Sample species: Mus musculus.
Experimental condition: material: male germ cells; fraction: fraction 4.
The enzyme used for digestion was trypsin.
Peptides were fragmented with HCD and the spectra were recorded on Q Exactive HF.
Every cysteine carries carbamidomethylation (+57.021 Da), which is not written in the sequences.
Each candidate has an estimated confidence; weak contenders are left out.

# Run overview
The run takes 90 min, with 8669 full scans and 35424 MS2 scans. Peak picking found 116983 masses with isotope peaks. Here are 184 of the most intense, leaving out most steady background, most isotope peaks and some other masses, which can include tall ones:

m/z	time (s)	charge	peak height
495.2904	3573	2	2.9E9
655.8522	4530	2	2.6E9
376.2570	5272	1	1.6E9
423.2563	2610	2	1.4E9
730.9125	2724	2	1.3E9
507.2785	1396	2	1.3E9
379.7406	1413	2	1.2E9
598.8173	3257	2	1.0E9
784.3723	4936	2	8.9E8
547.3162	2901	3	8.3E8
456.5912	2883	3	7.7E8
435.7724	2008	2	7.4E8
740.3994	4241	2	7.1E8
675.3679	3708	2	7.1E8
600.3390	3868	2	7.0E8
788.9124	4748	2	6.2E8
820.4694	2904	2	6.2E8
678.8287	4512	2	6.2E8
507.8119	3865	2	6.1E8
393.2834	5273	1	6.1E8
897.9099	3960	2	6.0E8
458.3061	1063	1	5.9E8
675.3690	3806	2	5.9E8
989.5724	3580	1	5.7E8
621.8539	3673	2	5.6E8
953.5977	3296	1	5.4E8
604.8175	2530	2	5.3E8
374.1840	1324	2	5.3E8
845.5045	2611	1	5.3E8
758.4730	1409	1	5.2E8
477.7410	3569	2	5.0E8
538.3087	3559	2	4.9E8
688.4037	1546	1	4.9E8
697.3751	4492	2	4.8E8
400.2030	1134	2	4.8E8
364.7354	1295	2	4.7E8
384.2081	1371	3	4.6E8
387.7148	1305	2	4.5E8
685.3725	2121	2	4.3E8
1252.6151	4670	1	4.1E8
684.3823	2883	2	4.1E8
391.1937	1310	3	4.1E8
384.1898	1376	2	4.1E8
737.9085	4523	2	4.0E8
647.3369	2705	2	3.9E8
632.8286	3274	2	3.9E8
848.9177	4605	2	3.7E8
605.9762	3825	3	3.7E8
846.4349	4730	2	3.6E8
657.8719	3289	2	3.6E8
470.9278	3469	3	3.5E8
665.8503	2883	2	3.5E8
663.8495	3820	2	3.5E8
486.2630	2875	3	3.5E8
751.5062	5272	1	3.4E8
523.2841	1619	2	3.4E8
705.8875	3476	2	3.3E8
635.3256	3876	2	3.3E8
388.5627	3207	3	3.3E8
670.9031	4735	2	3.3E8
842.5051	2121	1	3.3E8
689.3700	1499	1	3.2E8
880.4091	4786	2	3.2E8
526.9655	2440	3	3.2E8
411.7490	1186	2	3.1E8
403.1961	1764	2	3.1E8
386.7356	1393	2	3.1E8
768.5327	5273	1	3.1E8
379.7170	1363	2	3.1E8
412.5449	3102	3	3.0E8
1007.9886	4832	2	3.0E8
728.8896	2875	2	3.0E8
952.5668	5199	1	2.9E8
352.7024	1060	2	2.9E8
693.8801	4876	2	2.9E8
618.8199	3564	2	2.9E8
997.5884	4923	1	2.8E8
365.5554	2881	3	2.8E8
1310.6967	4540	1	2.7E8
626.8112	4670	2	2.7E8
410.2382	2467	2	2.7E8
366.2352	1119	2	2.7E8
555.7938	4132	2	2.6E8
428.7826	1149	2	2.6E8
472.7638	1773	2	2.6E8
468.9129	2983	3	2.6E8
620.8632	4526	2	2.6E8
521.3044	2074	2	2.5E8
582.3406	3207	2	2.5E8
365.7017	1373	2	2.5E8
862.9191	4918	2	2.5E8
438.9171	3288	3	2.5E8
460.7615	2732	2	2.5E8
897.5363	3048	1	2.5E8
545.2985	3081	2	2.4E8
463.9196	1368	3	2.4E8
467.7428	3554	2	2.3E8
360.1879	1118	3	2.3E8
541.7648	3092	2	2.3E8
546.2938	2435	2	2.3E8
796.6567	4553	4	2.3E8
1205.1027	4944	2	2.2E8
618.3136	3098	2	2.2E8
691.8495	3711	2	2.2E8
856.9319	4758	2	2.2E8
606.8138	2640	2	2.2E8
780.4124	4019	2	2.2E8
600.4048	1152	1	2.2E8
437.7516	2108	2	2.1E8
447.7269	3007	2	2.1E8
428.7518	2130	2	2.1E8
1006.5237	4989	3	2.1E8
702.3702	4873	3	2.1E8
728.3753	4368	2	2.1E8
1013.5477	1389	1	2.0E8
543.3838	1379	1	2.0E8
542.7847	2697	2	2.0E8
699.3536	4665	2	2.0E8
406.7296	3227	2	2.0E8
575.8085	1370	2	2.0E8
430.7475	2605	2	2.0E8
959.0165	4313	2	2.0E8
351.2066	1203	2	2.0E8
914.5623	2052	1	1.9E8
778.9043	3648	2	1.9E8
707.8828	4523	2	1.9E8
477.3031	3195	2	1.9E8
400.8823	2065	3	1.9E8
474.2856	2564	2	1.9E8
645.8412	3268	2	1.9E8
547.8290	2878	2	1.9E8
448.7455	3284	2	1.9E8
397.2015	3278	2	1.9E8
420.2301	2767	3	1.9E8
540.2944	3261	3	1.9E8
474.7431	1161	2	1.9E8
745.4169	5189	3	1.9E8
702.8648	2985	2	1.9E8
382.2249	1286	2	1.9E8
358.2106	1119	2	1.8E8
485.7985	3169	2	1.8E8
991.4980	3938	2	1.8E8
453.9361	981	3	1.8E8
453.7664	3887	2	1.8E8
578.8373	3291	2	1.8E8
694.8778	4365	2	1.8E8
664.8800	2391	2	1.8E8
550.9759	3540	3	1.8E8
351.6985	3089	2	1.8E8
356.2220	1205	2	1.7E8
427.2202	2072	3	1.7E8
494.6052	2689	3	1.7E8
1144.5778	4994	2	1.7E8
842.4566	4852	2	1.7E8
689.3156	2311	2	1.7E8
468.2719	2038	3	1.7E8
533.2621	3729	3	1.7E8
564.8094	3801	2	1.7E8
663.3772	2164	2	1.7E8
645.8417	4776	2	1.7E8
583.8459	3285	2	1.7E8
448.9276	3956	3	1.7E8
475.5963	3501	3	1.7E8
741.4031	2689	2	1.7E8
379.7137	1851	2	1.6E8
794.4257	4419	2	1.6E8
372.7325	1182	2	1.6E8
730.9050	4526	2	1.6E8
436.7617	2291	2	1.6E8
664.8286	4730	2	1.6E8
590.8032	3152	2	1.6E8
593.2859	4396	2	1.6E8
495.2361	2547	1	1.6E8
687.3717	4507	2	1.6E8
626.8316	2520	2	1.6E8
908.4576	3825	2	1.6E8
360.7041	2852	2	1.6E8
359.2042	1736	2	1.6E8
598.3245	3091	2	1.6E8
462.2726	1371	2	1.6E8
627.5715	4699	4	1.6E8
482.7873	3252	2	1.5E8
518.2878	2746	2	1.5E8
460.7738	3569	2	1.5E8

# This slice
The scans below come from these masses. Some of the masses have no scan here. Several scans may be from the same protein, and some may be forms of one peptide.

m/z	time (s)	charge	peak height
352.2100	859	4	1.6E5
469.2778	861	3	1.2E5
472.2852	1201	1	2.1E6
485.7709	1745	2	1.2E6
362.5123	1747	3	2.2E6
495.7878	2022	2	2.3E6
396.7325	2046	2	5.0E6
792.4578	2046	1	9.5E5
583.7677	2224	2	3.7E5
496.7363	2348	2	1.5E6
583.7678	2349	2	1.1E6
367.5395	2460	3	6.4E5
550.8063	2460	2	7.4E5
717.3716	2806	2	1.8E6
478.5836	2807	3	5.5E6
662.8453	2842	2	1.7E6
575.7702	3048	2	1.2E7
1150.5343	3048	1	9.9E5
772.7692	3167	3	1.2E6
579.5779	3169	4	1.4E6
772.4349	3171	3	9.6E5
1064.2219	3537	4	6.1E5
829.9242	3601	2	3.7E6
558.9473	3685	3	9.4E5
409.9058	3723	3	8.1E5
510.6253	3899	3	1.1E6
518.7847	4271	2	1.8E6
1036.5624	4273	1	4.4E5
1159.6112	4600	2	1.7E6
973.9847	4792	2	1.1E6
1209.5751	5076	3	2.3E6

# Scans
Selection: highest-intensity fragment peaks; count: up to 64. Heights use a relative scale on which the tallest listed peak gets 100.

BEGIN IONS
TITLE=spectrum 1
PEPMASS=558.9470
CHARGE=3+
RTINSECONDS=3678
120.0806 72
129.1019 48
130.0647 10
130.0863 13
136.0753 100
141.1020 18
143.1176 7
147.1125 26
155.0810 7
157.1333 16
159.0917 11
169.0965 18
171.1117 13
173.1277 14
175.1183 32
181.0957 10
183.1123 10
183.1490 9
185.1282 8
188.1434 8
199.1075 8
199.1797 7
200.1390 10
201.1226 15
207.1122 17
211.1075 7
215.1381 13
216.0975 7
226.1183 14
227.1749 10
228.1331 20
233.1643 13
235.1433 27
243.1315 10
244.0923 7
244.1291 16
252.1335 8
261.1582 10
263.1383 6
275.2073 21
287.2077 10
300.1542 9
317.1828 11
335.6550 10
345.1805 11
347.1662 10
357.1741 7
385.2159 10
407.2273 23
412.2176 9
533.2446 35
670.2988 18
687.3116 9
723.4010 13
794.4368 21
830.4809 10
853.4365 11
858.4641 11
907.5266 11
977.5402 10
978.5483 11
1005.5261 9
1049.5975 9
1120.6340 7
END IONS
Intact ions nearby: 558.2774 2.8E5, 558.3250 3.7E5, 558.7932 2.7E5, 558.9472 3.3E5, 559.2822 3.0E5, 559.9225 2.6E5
Potential peptides:
  RLDLTTSAFHWGDR | 90%
From: Family with sequence similarity 98, member C (Fam98c, E9PYD1)
Labelled peaks: 120.0806 (immonium F); 533.2446 (y_4); 175.1183 (y_1); 670.2988 (y_5); 159.0917 (immonium W); 978.5483 (a_9 isotope); 858.4641 (b_8); 347.1662 (y_3); 335.6550 (y_5++); 977.5402 (a_9); 385.2159 (b_3); 1005.5261 (b_9)

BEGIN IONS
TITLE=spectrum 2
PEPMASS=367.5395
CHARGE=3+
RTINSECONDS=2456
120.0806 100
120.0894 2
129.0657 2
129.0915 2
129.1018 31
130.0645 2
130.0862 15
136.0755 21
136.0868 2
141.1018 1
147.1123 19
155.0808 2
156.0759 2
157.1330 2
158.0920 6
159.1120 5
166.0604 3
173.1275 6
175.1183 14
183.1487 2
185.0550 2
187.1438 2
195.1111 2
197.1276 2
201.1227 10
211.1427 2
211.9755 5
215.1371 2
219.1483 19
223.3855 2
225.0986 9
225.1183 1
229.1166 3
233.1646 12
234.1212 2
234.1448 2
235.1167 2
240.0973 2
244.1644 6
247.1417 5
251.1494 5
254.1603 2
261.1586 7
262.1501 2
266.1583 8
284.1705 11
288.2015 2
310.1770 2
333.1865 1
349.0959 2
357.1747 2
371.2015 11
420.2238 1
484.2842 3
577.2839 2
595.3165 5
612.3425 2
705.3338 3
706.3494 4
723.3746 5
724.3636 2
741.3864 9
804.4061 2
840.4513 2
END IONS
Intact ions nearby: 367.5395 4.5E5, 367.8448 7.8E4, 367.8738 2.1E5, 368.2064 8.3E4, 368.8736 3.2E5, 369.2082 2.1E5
Potential peptides:
  LFVEQLSHK | 99%
From: Phosphofurin acidic cluster sorting protein 2 (Pacs2, Q3V3Q7)
Labelled peaks: 120.0806 (immonium F); 129.1018 (y_1-H2O); 219.1483 (FV-CO internal); 147.1123 (y_1); 130.0862 (y_1-NH3); 233.1646 (a_2); 371.2015 (y_3); 284.1705 (y_2); 201.1227 (LS internal); 225.0986 (SH internal); 741.3864 (y_6); 266.1583 (y_2-H2O); 261.1586 (b_2); 173.1275 (LS-CO internal); 595.3165 (y_5-NH3); 247.1417 (FV internal); 723.3746 (y_6-H2O); 229.1166 (VE internal); 484.2842 (y_4); 612.3425 (y_5); 724.3636 (y_6-NH3); 357.1747 (VEQ internal); 840.4513 (y_7)

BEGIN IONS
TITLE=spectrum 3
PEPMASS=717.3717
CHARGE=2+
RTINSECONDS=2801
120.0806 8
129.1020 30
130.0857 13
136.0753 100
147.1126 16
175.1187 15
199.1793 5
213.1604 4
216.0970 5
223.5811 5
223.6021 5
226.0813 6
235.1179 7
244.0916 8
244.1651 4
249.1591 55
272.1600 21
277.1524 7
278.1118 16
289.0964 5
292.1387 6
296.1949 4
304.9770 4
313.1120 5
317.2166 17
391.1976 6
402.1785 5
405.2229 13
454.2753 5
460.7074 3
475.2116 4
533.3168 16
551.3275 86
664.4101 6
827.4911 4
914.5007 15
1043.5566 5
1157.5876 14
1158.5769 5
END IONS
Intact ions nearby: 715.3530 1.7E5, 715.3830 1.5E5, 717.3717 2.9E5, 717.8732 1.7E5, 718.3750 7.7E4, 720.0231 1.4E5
Potential peptides:
  IYNESYIPHGLK | 99%
From: Exonuclease 3'-5' domain-containing protein 2 (Exd2, Q8VEG4)
Labelled peaks: 136.0753 (immonium Y); 551.3275 (y_5); 249.1591 (a_2); 129.1020 (y_1-H2O); 317.2166 (y_3); 278.1118 (YN internal); 147.1126 (y_1); 914.5007 (y_8); 1157.5876 (y_10); 405.2229 (IPHG internal); 130.0857 (y_1-NH3); 244.0916 (NE internal); 277.1524 (b_2); 235.1179 (PH internal); 391.1976 (b_3); 292.1387 (PHG internal); 226.0813 (NE-H2O internal); 664.4101 (y_6); 454.2753 (y_4); 216.0970 (NE-CO internal); 1043.5566 (y_9)

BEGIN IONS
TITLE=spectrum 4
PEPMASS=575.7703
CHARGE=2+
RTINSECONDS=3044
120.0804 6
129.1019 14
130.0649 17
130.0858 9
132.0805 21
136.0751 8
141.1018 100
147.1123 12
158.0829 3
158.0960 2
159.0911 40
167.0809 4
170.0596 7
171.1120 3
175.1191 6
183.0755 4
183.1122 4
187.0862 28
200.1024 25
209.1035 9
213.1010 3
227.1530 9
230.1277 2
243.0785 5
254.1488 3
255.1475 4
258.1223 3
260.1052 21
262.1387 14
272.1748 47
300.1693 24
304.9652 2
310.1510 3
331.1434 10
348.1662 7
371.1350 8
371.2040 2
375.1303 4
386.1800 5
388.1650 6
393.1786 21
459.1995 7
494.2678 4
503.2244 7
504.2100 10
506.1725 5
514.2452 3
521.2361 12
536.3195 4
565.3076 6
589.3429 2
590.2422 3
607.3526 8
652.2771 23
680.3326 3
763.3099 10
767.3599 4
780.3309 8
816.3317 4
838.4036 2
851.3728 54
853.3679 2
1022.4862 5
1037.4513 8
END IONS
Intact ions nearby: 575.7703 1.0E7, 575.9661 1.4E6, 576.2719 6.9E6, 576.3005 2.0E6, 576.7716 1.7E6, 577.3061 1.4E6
Potential peptides:
  LWAQMQMDK | 99%
From: Ran-binding protein 3 (Ranbp3, Q9CT10)
Labelled peaks: 851.3728 (y_7); 272.1748 (a_2); 159.0911 (immonium W); 200.1024 (AQ internal); 300.1693 (b_2); 652.2771 (y_5); 260.1052 (QM internal); 393.1786 (y_3); 129.1019 (y_1-H2O); 262.1387 (y_2); 147.1123 (y_1); 521.2361 (y_4); 763.3099 (y_6-NH3); 504.2100 (y_4-NH3); 331.1434 (AQM internal); 130.0858 (y_1-NH3); 780.3309 (y_6); 1037.4513 (y_8); 503.2244 (y_4-H2O); 459.1995 (AQMQ internal); 388.1650 (QMQ internal); 386.1800 (WAQ internal); 506.1725 (MQMD internal); 375.1303 (QMD internal); 258.1223 (WA internal); 230.1277 (WA-CO internal); 371.2040 (b_3)

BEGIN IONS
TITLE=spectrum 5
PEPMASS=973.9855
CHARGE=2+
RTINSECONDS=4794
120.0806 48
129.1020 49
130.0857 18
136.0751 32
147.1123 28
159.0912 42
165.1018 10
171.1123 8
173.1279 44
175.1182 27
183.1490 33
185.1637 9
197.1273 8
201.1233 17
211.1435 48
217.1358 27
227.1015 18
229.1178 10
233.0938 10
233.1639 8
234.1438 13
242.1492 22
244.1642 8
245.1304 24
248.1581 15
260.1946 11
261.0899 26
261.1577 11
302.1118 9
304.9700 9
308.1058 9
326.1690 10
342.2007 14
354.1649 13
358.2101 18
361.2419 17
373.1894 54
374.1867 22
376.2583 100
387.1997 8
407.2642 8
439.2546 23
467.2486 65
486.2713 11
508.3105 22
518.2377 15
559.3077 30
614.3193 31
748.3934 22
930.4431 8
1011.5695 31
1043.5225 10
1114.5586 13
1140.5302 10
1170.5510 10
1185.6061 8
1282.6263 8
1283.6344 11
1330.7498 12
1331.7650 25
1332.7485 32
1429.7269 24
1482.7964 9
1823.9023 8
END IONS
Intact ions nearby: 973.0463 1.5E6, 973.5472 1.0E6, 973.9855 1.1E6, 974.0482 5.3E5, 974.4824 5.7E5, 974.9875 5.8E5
Potential peptides:
  PLFCPFAALDQQPEVSK | 99%
From: m7GpppN-mRNA hydrolase NUDT17 (Nudt17, Q9CWD3)
Labelled peaks: 129.1020 (y_1-H2O); 120.0806 (immonium F); 211.1435 (b_2); 183.1490 (a_2); 559.3077 (y_5); 147.1123 (y_1); 1429.7269 (y_13); 358.2101 (b_3); 130.0857 (y_1-NH3); 518.2377 (b_4); 1114.5586 (y_10); 234.1438 (y_2); 326.1690 (PEV internal); 1043.5225 (y_9); 387.1997 (PFAA internal); 930.4431 (y_8); 1185.6061 (y_11)

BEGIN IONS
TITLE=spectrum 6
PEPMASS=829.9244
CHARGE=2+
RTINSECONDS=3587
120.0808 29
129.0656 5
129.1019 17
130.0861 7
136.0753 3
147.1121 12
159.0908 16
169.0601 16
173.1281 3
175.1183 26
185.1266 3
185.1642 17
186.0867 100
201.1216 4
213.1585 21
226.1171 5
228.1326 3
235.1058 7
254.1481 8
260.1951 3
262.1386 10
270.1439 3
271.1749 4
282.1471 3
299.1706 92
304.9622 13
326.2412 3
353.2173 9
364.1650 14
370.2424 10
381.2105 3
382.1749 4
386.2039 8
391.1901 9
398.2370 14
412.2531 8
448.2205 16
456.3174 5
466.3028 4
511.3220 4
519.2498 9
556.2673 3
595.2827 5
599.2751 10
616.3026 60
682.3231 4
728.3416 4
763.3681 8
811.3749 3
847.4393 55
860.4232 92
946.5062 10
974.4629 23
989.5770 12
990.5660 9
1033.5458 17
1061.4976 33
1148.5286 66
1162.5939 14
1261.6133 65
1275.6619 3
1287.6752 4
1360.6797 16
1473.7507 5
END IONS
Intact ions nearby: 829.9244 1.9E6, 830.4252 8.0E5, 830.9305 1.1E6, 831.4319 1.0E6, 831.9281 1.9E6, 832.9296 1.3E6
Potential peptides:
  GQLVLSSNPFPGASER | 99%
From: m7GpppN-mRNA hydrolase NUDT17 (Nudt17, Q9CWD3)
Labelled peaks: 186.0867 (b_2); 299.1706 (b_3); 860.4232 (y_8); 1148.5286 (y_11); 1261.6133 (y_12); 616.3026 (y_6); 1061.4976 (y_10); 120.0808 (immonium F); 175.1183 (y_1); 974.4629 (y_9); 213.1585 (LV internal); 185.1642 (LV-CO internal); 1360.6797 (y_13); 169.0601 (b_2-NH3); 398.2370 (b_4); 599.2751 (y_6-NH3); 370.2424 (a_4); 519.2498 (y_5); 391.1901 (y_3); 763.3681 (y_7); 226.1171 (PGA internal); 1473.7507 (y_14); 129.0656 (GA internal); 201.1216 (LS internal); 511.3220 (b_5); 271.1749 (a_3); 282.1471 (b_3-NH3); 381.2105 (b_4-NH3); 326.2412 (LVL internal); 173.1281 (LS-CO internal)

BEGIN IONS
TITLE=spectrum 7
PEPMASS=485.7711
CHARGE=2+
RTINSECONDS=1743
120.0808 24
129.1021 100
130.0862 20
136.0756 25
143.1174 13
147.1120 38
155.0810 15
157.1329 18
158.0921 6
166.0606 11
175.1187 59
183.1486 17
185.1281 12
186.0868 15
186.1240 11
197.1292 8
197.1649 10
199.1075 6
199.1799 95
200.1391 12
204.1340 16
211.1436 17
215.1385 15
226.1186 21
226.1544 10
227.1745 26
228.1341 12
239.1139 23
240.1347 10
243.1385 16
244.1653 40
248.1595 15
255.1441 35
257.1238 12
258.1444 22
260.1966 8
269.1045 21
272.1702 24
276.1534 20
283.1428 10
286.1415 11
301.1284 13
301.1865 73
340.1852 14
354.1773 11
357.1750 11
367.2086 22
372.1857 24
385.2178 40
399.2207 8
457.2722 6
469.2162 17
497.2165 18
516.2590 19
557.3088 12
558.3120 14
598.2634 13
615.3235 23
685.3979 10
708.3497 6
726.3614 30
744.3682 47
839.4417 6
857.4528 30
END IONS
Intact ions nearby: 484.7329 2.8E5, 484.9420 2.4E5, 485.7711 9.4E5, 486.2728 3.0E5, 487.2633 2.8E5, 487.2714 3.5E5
Potential peptides:
  ILEVMHTK | 99%
From: Dedicator of cytokinesis protein 11 (Dock11, A2AF47)
Labelled peaks: 129.1021 (y_1-H2O); 199.1799 (a_2); 744.3682 (y_6); 385.2178 (y_3); 147.1120 (y_1); 726.3614 (y_6-H2O); 857.4528 (y_7); 227.1745 (b_2); 615.3235 (y_5); 367.2086 (y_3-H2O); 130.0862 (y_1-NH3); 516.2590 (y_4); 497.2165 (EVMH internal); 248.1595 (y_2); 839.4417 (y_7-H2O)

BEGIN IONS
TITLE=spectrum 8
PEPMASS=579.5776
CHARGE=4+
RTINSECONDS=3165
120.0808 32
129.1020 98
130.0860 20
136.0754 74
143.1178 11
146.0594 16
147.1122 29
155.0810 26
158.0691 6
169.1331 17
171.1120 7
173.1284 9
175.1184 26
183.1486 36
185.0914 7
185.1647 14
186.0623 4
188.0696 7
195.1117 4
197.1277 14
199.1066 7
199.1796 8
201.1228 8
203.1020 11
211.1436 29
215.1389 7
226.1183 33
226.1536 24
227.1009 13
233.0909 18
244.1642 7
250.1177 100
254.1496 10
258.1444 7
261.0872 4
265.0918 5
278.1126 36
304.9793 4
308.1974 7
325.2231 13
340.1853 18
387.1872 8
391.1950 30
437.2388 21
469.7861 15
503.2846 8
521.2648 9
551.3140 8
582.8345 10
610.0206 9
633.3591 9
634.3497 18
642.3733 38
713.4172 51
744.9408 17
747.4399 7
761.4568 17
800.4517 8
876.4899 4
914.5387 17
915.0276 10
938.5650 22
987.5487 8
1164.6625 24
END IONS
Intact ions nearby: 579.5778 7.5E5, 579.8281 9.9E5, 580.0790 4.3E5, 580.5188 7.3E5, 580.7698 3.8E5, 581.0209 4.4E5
Potential peptides:
  NYLPPLEPVKPEPKPLVQEK | 90%
From: RNA-binding protein 27 (Rbm27, Q5SFM8)
Labelled peaks: 250.1177 (a_2); 129.1020 (y_1-H2O); 136.0754 (immonium Y); 713.4172 (y_6); 642.3733 (y_17+++); 183.1486 (LP-CO internal); 278.1126 (b_2); 391.1950 (b_3); 147.1122 (y_1); 211.1436 (LP internal); 1164.6625 (y_10); 226.1536 (KP internal); 938.5650 (y_8); 437.2388 (PPLE internal); 130.0860 (y_1-NH3); 340.1853 (PLE internal); 169.1331 (PV-CO internal); 744.9408 (y_13++); 914.5387 (y_16++); 469.7861 (y_8++); 197.1277 (PV internal); 325.2231 (PVK internal); 227.1009 (EP internal); 582.8345 (y_10++); 633.3591 (PPLEPV internal); 610.0206 (y_16+++); 503.2846 (y_4); 551.3140 (PVKPE internal); 800.4517 (y_14-H2O++); 387.1872 (y_3-NH3); 258.1444 (y_2-H2O); 308.1974 (LPP internal); 199.1066 (EP-CO internal); 261.0872 (b_2-NH3); 195.1117 (PP internal)

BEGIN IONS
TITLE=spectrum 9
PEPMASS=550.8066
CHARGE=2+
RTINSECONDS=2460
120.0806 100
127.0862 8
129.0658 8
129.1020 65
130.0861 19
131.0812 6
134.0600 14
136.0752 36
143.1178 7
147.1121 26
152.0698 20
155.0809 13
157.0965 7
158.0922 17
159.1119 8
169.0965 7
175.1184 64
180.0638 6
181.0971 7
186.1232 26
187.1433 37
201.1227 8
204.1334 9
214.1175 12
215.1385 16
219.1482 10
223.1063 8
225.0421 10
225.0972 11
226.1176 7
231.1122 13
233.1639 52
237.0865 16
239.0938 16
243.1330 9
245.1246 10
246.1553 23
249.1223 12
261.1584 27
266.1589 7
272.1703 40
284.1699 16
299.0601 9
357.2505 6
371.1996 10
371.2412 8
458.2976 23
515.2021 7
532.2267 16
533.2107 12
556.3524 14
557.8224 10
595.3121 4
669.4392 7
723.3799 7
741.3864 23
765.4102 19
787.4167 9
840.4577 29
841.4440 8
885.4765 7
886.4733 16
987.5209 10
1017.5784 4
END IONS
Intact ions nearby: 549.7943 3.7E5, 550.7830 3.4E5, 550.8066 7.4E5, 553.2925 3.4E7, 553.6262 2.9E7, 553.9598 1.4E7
The same neutral mass as scan 2, in a different charge state and at about the same time. Recurring here: that scan's b_2, y_1, y_2, y_3, y_6 and y_7.
Potential peptides:
  LFVEQLSHK | 99%
From: Phosphofurin acidic cluster sorting protein 2 (Pacs2, Q3V3Q7)
Labelled peaks: 120.0806 (immonium F); 129.1020 (y_1-H2O); 233.1639 (a_2); 840.4577 (y_7); 261.1584 (b_2); 147.1121 (y_1); 741.3864 (y_6); 130.0861 (y_1-NH3); 284.1699 (y_2); 371.1996 (y_3); 987.5209 (y_8); 723.3799 (y_6-H2O); 266.1589 (y_2-H2O); 595.3121 (y_5-NH3)

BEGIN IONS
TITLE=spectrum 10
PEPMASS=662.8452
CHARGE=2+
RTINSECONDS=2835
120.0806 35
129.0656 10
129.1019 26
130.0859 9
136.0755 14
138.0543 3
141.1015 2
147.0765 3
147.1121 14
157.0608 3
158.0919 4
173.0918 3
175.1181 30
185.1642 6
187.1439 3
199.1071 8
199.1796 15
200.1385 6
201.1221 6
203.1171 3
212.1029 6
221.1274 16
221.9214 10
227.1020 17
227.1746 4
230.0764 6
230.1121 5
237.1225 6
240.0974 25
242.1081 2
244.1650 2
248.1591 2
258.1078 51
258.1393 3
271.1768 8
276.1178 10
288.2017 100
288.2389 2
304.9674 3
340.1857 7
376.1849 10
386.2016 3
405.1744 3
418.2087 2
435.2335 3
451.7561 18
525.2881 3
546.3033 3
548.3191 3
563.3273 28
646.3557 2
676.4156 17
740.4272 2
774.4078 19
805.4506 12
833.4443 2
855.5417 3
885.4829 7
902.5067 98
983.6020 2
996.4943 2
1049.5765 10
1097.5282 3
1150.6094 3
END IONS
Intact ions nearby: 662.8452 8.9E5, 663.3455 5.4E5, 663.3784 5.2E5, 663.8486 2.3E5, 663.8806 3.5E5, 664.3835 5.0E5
Potential peptides:
  SSTFPELPYRK | 99%
From: Phenylalanine--tRNA ligase beta subunit (Farsb, Q9WUA2)
Labelled peaks: 902.5067 (y_7); 258.1078 (b_3-H2O); 120.0806 (immonium F); 563.3273 (y_4); 129.1019 (y_1-H2O); 451.7561 (y_7++); 227.1020 (PE internal); 676.4156 (y_5); 147.1121 (y_1); 136.0755 (immonium Y); 805.4506 (y_6); 276.1178 (b_3); 1049.5765 (y_8); 130.0859 (y_1-NH3); 199.1071 (PE-CO internal); 340.1857 (PEL internal); 885.4829 (y_7-NH3); 147.0765 (a_2); 546.3033 (y_4-NH3); 157.0608 (b_2-H2O); 405.1744 (b_4-H2O); 525.2881 (y_8++); 1150.6094 (y_9)

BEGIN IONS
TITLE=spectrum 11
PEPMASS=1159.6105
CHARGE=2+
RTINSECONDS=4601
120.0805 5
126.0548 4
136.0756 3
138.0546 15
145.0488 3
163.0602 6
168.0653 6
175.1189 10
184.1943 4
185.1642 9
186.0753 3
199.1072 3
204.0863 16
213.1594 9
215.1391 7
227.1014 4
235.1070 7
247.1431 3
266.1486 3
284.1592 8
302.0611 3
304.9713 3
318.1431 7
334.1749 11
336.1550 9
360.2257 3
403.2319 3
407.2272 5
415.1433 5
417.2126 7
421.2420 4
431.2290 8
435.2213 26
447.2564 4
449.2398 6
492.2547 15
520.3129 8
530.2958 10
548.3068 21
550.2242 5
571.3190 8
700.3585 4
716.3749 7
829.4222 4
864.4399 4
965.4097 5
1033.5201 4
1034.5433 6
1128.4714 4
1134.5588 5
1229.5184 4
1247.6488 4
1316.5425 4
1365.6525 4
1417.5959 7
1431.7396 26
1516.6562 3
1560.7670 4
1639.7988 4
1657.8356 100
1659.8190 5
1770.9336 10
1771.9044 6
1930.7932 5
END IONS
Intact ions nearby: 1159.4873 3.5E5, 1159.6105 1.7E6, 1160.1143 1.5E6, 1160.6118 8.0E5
Potential peptides:
  ITSFVIPEPSLTSQTVQEVSR | 99%
From: Eukaryotic translation initiation factor 2D (Eif2d, Q61211)
Labelled peaks: 1657.8356 (y_15); 1431.7396 (y_13); 435.2213 (TSFV internal); 548.3068 (b_5); 334.1749 (SFV internal); 1770.9336 (y_16); 530.2958 (b_5-H2O); 175.1189 (y_1); 213.1594 (VI internal); 185.1642 (VI-CO internal); 336.1550 (TSF internal); 284.1592 (b_3-H2O); 431.2290 (b_4-H2O); 520.3129 (a_5); 716.3749 (y_13++); 318.1431 (TSF-H2O internal); 235.1070 (SF internal); 215.1391 (b_2); 449.2398 (b_4); 120.0805 (immonium F); 1134.5588 (y_10); 1560.7670 (y_14); 700.3585 (y_6-NH3); 421.2420 (a_4); 227.1014 (PE internal); 829.4222 (y_15++); 447.2564 (SFVI internal); 1247.6488 (y_11); 1033.5201 (y_9); 199.1072 (PE-CO internal); 360.2257 (FVI internal); 247.1431 (FV internal)

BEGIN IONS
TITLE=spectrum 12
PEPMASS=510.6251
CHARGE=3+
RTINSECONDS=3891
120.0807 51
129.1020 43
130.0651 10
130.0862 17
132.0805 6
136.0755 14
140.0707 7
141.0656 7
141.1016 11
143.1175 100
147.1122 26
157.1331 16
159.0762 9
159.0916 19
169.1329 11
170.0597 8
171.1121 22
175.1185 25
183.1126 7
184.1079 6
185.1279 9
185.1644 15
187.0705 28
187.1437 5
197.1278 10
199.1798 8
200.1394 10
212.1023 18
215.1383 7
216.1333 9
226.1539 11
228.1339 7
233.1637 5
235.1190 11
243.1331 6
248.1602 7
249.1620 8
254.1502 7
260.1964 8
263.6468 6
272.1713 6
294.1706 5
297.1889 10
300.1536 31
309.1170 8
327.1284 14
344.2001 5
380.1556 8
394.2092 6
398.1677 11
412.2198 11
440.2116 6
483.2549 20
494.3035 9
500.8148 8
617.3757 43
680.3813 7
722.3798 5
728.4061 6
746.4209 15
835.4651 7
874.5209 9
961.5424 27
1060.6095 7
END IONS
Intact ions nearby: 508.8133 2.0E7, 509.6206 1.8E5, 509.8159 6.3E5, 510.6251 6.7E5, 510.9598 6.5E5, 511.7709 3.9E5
Potential peptides:
  GIGELVSKEPFVVR | 99%
From: Exonuclease 3'-5' domain-containing protein 2 (Exd2, Q8VEG4)
Labelled peaks: 143.1175 (a_2); 120.0807 (immonium F); 617.3757 (y_5); 300.1536 (IGE internal); 961.5424 (y_8); 175.1185 (y_1); 171.1121 (b_2); 746.4209 (y_6); 200.1394 (a_3); 874.5209 (y_7); 1060.6095 (y_9); 228.1339 (b_3); 680.3813 (y_12++); 728.4061 (y_6-H2O)

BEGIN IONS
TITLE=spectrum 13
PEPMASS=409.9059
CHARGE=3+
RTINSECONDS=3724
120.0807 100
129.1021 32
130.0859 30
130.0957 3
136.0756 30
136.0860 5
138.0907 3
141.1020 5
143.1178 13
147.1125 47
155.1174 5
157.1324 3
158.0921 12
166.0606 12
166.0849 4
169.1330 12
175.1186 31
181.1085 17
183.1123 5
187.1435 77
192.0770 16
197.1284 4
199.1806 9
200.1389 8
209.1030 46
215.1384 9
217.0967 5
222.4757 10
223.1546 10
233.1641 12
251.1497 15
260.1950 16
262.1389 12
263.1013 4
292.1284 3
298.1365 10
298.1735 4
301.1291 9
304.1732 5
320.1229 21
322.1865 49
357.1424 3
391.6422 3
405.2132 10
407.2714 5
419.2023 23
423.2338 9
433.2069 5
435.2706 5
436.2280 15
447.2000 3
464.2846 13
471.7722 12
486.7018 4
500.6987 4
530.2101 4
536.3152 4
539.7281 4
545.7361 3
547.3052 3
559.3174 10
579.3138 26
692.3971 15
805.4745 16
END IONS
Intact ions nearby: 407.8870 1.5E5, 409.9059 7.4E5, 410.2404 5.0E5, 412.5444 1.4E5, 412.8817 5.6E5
Potential peptides:
  TLAHLIN(+0.98)GFIK | 99%
From: VPS35 endosomal protein-sorting factor-like (Vps35l, Q8BWQ6)
Labelled peaks: 120.0807 (immonium F); 187.1435 (a_2); 322.1865 (LAH internal); 147.1125 (y_1); 209.1030 (AH internal); 129.1021 (y_1-H2O); 130.0859 (y_1-NH3); 579.3138 (y_5); 320.1229 (N(+0.98)GF internal); 181.1085 (AH-CO internal); 260.1950 (y_2); 805.4745 (y_7); 692.3971 (y_6); 251.1497 (HL internal); 464.2846 (y_4); 471.7722 (y_8++); 223.1546 (HL-CO internal); 215.1384 (b_2); 423.2338 (b_4); 435.2706 (LAHL internal); 433.2069 (IN(+0.98)GF internal); 197.1284 (b_2-H2O); 536.3152 (b_5)

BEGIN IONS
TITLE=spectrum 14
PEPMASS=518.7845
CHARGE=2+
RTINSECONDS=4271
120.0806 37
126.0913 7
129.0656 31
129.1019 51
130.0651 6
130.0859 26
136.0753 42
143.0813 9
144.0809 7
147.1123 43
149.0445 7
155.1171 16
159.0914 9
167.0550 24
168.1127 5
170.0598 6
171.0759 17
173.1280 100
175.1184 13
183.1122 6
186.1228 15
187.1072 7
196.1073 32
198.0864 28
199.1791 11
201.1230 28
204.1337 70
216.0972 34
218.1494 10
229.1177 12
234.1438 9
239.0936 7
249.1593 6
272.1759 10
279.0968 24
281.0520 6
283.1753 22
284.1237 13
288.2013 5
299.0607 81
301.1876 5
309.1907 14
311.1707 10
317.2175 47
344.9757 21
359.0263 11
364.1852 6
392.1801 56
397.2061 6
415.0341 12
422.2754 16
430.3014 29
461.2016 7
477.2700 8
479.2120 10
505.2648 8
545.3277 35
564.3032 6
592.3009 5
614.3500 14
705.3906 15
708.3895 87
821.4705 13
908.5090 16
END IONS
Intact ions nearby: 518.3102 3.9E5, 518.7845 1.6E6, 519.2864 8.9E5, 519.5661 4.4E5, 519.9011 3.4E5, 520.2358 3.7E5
Potential peptides:
  GASLYDLLGK | 99%
From: Clusterin-associated protein 1 (Cluap1, Q8R3P7)
Labelled peaks: 708.3895 (y_6); 204.1337 (y_2); 392.1801 (LYD internal); 129.1019 (y_1-H2O); 317.2175 (y_3); 147.1123 (y_1); 136.0753 (immonium Y); 545.3277 (y_5); 216.0972 (b_3); 129.0656 (b_2); 430.3014 (y_4); 198.0864 (b_3-H2O); 130.0859 (y_1-NH3); 908.5090 (y_8); 186.1228 (y_2-H2O); 821.4705 (y_7); 479.2120 (SLYD internal); 311.1707 (b_4-H2O); 505.2648 (LYDL internal); 187.1072 (y_2-NH3); 364.1852 (SLY internal)

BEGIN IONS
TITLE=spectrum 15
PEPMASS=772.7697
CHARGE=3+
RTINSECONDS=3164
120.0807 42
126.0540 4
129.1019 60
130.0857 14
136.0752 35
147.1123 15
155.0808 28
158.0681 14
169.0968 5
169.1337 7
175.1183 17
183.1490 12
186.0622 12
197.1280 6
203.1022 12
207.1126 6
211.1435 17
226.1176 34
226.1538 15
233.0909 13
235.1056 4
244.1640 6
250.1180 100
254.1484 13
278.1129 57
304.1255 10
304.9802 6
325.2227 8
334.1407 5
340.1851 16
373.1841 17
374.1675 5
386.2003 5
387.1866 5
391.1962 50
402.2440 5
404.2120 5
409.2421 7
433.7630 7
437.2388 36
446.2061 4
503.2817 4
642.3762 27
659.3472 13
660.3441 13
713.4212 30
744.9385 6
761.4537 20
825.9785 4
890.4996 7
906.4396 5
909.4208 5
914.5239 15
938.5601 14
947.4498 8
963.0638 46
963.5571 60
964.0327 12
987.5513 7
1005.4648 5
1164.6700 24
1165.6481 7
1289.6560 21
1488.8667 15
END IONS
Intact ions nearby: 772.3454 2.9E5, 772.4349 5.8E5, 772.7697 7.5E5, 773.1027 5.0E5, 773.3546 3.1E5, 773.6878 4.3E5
Potential peptides:
  NYLPPLEPVKPEPKPLVQEK picked at isotope +1 | 99%
From: RNA-binding protein 27 (Rbm27, Q5SFM8)
Labelled peaks: 250.1180 (a_2); 963.5571 (y_17++ isotope); 129.1019 (y_1-H2O); 278.1129 (b_2); 391.1962 (b_3); 963.0638 (y_17++); 437.2388 (PPLE internal); 136.0752 (immonium Y); 713.4212 (y_6); 642.3762 (y_17+++); 1164.6700 (y_10); 211.1435 (LP internal); 373.1841 (b_3-H2O); 340.1851 (PLE internal); 147.1123 (y_1); 226.1538 (KP internal); 914.5239 (y_16++); 1488.8667 (y_13); 938.5601 (y_8); 130.0857 (y_1-NH3); 183.1490 (LP-CO internal); 325.2227 (PVK internal); 169.1337 (PV-CO internal); 197.1280 (PV internal); 744.9385 (y_13++); 404.2120 (y_3); 386.2003 (y_3-H2O); 374.1675 (b_3-NH3); 387.1866 (y_3-NH3); 503.2817 (y_4)

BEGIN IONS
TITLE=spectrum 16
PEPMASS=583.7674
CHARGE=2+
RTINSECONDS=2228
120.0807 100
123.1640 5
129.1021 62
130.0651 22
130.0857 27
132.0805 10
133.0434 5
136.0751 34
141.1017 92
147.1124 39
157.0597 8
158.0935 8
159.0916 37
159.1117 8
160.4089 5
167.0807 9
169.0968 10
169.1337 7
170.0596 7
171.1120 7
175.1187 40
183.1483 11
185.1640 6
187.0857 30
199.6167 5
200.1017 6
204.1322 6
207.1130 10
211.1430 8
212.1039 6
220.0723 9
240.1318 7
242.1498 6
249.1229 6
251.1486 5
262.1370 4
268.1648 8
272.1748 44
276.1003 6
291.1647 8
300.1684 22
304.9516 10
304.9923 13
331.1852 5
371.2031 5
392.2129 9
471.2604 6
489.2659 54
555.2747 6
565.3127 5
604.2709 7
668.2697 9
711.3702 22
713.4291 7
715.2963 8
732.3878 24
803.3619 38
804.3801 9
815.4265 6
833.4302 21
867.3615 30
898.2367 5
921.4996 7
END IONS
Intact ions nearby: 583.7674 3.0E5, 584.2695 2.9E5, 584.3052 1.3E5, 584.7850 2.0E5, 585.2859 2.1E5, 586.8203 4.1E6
Against scan 4, this peptide measures about 15.99 Da heavier. Recurring here: that scan's b_2, b_3, y_1 and y_2. Shifted by that mass: that scan's y_5 to 668.2697, y_7 to 867.3615.
Potential peptides:
  LWAQM(+15.99)QMDK | 75%
  LWAQMQM(+15.99)DK | 25%
From: Ran-binding protein 3 (Ranbp3, Q9CT10)
Labelled peaks (first sequence): 129.1021 (y_1-H2O); 272.1748 (a_2); 147.1124 (y_1); 803.3619 (y_7-CH4SO); 159.0916 (immonium W); 867.3615 (y_7); 130.0857 (y_1-NH3); 300.1684 (b_2); 668.2697 (y_5); 604.2709 (y_5-CH4SO); 371.2031 (b_3); 262.1370 (y_2)

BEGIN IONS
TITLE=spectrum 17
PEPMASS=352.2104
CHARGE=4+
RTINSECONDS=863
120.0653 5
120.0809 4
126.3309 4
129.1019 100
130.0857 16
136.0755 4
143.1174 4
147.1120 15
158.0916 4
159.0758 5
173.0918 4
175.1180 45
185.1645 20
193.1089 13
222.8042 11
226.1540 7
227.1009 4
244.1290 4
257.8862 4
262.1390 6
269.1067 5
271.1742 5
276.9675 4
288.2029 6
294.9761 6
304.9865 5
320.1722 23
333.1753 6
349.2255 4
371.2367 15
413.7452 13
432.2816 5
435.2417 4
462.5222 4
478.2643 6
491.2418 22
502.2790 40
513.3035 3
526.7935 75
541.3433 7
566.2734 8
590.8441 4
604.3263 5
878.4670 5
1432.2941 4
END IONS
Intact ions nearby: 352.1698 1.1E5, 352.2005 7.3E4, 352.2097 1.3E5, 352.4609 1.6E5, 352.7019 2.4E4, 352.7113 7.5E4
Potential peptides:
  KPKPEERPGVIR | 99%
From: Zinc finger CCHC domain-containing protein 7 (Zcchc7, B1AX39)
Labelled peaks: 526.7935 (y_9++); 175.1180 (y_1); 413.7452 (y_7++); 541.3433 (y_5); 226.1540 (b_2); 288.2029 (y_2); 478.2643 (y_8++); 271.1742 (y_5++); 590.8441 (y_10++); 349.2255 (y_6++); 158.0916 (y_1-NH3)

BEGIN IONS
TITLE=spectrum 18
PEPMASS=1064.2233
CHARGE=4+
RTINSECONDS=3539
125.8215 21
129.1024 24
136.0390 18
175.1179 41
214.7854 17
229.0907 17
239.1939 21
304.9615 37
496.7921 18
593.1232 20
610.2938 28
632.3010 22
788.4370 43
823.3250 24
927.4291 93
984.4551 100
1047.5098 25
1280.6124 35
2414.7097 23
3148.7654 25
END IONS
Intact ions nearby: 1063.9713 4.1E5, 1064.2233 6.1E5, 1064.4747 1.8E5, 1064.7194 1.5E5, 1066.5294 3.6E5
Potential peptides:
  MHNYNYGGNLQENPGGPSLMHGQTWTSPAQGPGYSQGYR picked at isotope +2 | 55%
  another sequence or form | 45%
From: Cyclin-dependent kinase 13 (Cdk13, Q69ZA1), if the peptide is right
Labelled peaks: 984.4551 (y_9); 927.4291 (y_8); 175.1179 (y_1); 1280.6124 (y_12); 610.2938 (y_5); 823.3250 (b_6); 632.3010 (y_12-NH3++)

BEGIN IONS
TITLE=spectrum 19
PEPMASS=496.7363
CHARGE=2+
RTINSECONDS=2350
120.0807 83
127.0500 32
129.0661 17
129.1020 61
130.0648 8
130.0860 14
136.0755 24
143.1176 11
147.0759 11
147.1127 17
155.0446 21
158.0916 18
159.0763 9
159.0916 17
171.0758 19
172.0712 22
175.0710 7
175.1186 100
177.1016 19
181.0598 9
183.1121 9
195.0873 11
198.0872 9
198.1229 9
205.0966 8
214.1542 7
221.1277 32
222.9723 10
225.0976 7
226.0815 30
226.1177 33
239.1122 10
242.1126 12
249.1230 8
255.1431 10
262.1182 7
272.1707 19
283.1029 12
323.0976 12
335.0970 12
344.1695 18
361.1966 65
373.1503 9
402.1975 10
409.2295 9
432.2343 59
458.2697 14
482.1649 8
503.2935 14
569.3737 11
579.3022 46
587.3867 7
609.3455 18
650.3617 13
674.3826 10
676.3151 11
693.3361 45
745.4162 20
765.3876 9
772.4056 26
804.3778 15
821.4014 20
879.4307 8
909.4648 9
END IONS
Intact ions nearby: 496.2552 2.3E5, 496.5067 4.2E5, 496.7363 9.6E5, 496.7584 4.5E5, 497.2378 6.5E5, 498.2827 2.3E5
Potential peptides:
  GNQNFAWR | 99%
From: RNA-binding protein EWS (Ewsr1, Q61545)
Labelled peaks: 175.1186 (y_1); 120.0807 (immonium F); 361.1966 (y_2); 432.2343 (y_3); 579.3022 (y_4); 172.0712 (b_2); 155.0446 (b_2-NH3); 821.4014 (y_6); 158.0916 (y_1-NH3); 344.1695 (y_2-NH3); 159.0916 (immonium W); 804.3778 (y_6-NH3); 283.1029 (b_3-NH3); 676.3151 (y_5-NH3); 262.1182 (NF internal)

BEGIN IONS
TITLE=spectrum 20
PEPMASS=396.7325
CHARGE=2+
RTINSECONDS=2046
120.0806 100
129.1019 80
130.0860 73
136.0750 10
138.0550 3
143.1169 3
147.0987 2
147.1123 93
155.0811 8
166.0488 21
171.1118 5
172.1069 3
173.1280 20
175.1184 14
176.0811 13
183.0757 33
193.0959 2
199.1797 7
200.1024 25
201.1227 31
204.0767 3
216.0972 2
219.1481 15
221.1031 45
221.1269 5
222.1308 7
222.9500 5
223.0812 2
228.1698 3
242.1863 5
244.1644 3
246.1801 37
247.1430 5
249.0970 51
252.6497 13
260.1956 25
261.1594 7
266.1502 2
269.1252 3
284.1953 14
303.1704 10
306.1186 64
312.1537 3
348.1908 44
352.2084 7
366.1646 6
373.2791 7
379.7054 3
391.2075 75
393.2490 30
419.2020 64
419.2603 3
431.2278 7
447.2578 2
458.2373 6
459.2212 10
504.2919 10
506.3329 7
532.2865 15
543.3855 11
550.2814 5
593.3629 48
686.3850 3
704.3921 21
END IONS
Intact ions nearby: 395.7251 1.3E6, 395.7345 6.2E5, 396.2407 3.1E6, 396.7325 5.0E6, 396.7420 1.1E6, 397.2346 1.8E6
Potential peptides:
  AQSLFVK | 99%
From: Dedicator of cytokinesis protein 11 (Dock11, A2AF47)
Labelled peaks: 120.0806 (immonium F); 147.1123 (y_1); 129.1019 (y_1-H2O); 130.0860 (y_1-NH3); 593.3629 (y_5); 348.1908 (SLF internal); 246.1801 (y_2); 183.0757 (b_2-NH3); 393.2490 (y_3); 200.1024 (b_2); 704.3921 (y_6-NH3); 352.2084 (y_6-H2O++); 506.3329 (y_4); 228.1698 (y_2-H2O); 172.1069 (a_2); 269.1252 (b_3-H2O); 447.2578 (SLFV internal)

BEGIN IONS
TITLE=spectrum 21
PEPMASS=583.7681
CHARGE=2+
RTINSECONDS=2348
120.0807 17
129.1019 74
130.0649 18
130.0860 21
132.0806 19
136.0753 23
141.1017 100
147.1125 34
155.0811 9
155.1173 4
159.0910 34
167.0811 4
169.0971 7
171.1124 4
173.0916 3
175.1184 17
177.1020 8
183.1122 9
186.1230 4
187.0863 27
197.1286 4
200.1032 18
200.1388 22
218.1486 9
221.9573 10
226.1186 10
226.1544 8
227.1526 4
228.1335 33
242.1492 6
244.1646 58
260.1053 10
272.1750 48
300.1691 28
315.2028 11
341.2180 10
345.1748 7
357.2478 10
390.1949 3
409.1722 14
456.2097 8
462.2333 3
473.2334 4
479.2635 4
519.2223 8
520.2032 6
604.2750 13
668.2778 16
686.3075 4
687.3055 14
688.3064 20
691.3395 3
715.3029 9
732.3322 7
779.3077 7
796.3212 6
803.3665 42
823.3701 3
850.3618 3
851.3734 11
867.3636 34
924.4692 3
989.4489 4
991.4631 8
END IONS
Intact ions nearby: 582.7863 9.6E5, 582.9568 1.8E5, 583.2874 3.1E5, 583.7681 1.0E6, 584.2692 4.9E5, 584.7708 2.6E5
Relative to scan 4, this peptide measures about 16.00 Da heavier. The peaks in common include that scan's b_2 and y_1. Shifted by that mass: scan 4's y_3 to 409.1722, y_5 to 668.2778, y_6 to 796.3212, y_7 to 867.3636.
Potential peptides:
  LWAQMQM(+15.99)DK | 99%
From: Ran-binding protein 3 (Ranbp3, Q9CT10)
Labelled peaks: 129.1019 (y_1-H2O); 272.1750 (a_2); 803.3665 (y_7-CH4SO); 147.1125 (y_1); 159.0910 (immonium W); 867.3636 (y_7); 300.1691 (b_2); 130.0860 (y_1-NH3); 668.2778 (y_5); 409.1722 (y_3); 604.2750 (y_5-CH4SO); 519.2223 (y_4-H2O); 779.3077 (y_6-NH3); 345.1748 (y_3-CH4SO); 732.3322 (y_6-CH4SO); 796.3212 (y_6); 520.2032 (y_4-NH3); 989.4489 (y_8-CH4SO); 473.2334 (y_4-CH4SO)

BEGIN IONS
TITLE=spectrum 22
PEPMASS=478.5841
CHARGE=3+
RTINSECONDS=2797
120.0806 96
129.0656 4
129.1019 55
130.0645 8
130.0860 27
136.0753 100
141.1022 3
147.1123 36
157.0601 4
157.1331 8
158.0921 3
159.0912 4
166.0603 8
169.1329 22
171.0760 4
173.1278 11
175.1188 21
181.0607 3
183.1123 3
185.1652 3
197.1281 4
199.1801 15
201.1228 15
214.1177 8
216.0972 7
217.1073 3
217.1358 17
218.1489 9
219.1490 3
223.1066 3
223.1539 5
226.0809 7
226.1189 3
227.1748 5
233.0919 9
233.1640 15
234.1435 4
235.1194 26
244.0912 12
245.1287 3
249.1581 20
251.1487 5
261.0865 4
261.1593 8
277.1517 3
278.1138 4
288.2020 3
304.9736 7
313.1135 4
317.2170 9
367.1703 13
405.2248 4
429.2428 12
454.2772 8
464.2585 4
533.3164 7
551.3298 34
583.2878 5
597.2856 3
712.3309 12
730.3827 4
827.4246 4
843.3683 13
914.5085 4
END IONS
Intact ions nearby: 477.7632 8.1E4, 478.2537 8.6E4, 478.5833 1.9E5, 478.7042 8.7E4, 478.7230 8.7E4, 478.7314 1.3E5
Same neutral mass as scan 3, in a different charge state and at about the same time. Shared peaks include scan 3's b_2, y_1, y_3, y_4, y_5 and y_8.
Potential peptides:
  IYNESYIPHGLK | 99%
From: Exonuclease 3'-5' domain-containing protein 2 (Exd2, Q8VEG4)
Labelled peaks: 136.0753 (immonium Y); 129.1019 (y_1-H2O); 147.1123 (y_1); 551.3298 (y_5); 130.0860 (y_1-NH3); 249.1581 (a_2); 317.2170 (y_3); 454.2772 (y_4); 405.2248 (IPHG internal); 914.5085 (y_8); 277.1517 (b_2)

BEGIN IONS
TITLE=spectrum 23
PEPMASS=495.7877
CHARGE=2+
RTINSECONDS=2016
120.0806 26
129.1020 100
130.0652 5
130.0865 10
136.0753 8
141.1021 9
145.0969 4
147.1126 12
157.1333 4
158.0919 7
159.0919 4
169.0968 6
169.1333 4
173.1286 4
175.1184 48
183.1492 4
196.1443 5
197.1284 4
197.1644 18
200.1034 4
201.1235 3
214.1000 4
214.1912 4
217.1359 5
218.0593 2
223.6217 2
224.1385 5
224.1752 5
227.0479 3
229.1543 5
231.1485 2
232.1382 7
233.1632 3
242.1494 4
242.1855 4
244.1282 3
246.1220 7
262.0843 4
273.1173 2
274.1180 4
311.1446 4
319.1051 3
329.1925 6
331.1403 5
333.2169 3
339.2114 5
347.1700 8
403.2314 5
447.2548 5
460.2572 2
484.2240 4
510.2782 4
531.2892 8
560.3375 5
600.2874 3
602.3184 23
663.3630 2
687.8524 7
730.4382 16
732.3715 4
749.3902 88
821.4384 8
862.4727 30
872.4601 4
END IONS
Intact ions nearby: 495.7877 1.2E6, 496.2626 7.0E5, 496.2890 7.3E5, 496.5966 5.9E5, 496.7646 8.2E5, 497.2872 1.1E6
Potential peptides:
  KIFAQLDR | 99%
From: Lambda-crystallin homolog (Cryl1, Q99KP3)
Labelled peaks: 749.3902 (y_6); 175.1184 (y_1); 862.4727 (y_7); 120.0806 (immonium F); 602.3184 (y_5); 347.1700 (FAQ internal); 531.2892 (y_4); 158.0919 (y_1-NH3); 403.2314 (y_3); 224.1752 (b_2-H2O); 200.1034 (AQ internal); 214.1912 (a_2); 242.1494 (QL internal); 732.3715 (y_6-NH3); 242.1855 (b_2); 273.1173 (y_2-NH3); 460.2572 (IFAQ internal)

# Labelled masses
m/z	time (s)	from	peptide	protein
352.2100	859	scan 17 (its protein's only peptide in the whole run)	KPKPEERPGVIR	Zcchc7 (rests on one peptide)
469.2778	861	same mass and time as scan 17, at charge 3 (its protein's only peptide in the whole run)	KPKPEERPGVIR	Zcchc7 (rests on one peptide)
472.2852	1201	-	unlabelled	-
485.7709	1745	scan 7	ILEVMHTK	Dock11
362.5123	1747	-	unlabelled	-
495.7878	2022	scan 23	KIFAQLDR	Cryl1
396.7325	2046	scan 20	AQSLFVK	Dock11
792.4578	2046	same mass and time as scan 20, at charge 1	AQSLFVK	Dock11
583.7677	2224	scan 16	LWAQM(+15.99)QMDK (site uncertain)	Ranbp3
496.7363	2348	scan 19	GNQNFAWR	Ewsr1
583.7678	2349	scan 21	LWAQMQM(+15.99)DK	Ranbp3
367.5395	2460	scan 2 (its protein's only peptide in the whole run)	LFVEQLSHK	Pacs2 (rests on one peptide)
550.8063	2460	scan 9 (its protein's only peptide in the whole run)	LFVEQLSHK	Pacs2 (rests on one peptide)
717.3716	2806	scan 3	IYNESYIPHGLK	Exd2
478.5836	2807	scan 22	IYNESYIPHGLK	Exd2
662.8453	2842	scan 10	SSTFPELPYRK	Farsb
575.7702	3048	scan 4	LWAQMQMDK	Ranbp3
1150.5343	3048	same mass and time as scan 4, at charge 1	LWAQMQMDK	Ranbp3
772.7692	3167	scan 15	NYLPPLEPVKPEPKPLVQEK picked at isotope +1	Rbm27
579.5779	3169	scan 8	NYLPPLEPVKPEPKPLVQEK	Rbm27
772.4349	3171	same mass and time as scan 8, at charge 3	NYLPPLEPVKPEPKPLVQEK	Rbm27
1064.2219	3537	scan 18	MHNYNYGGNLQENPGGPSLMHGQTWTSPAQGPGYSQGYR picked at isotope +2 (uncertain)	Cdk13, if the peptide is right
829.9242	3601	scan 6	GQLVLSSNPFPGASER	Nudt17
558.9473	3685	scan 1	RLDLTTSAFHWGDR	Fam98c
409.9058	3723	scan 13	TLAHLIN(+0.98)GFIK	Vps35l
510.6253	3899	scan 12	GIGELVSKEPFVVR	Exd2
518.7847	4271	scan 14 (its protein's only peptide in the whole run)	GASLYDLLGK	Cluap1 (rests on one peptide)
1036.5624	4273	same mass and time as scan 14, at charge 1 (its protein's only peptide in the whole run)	GASLYDLLGK	Cluap1 (rests on one peptide)
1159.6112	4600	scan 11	ITSFVIPEPSLTSQTVQEVSR	Eif2d
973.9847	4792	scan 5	PLFCPFAALDQQPEVSK	Nudt17
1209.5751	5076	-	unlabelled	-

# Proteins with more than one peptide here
- Scans 3, 12 and 22: 2 peptides of Exonuclease 3'-5' domain-containing protein 2 (Exd2, Q8VEG4). These scans cover residues 412-425 and 580-591 of its 650 residues.
- Scans 5 and 6: 2 peptides of m7GpppN-mRNA hydrolase NUDT17 (Nudt17, Q9CWD3). These scans cover residues 45-60 and 66-82 of its 296 residues.
- Scans 7 and 20: 2 peptides of Dedicator of cytokinesis protein 11 (Dock11, A2AF47). These scans cover residues 96-102 and 1749-1756 of its 2073 residues.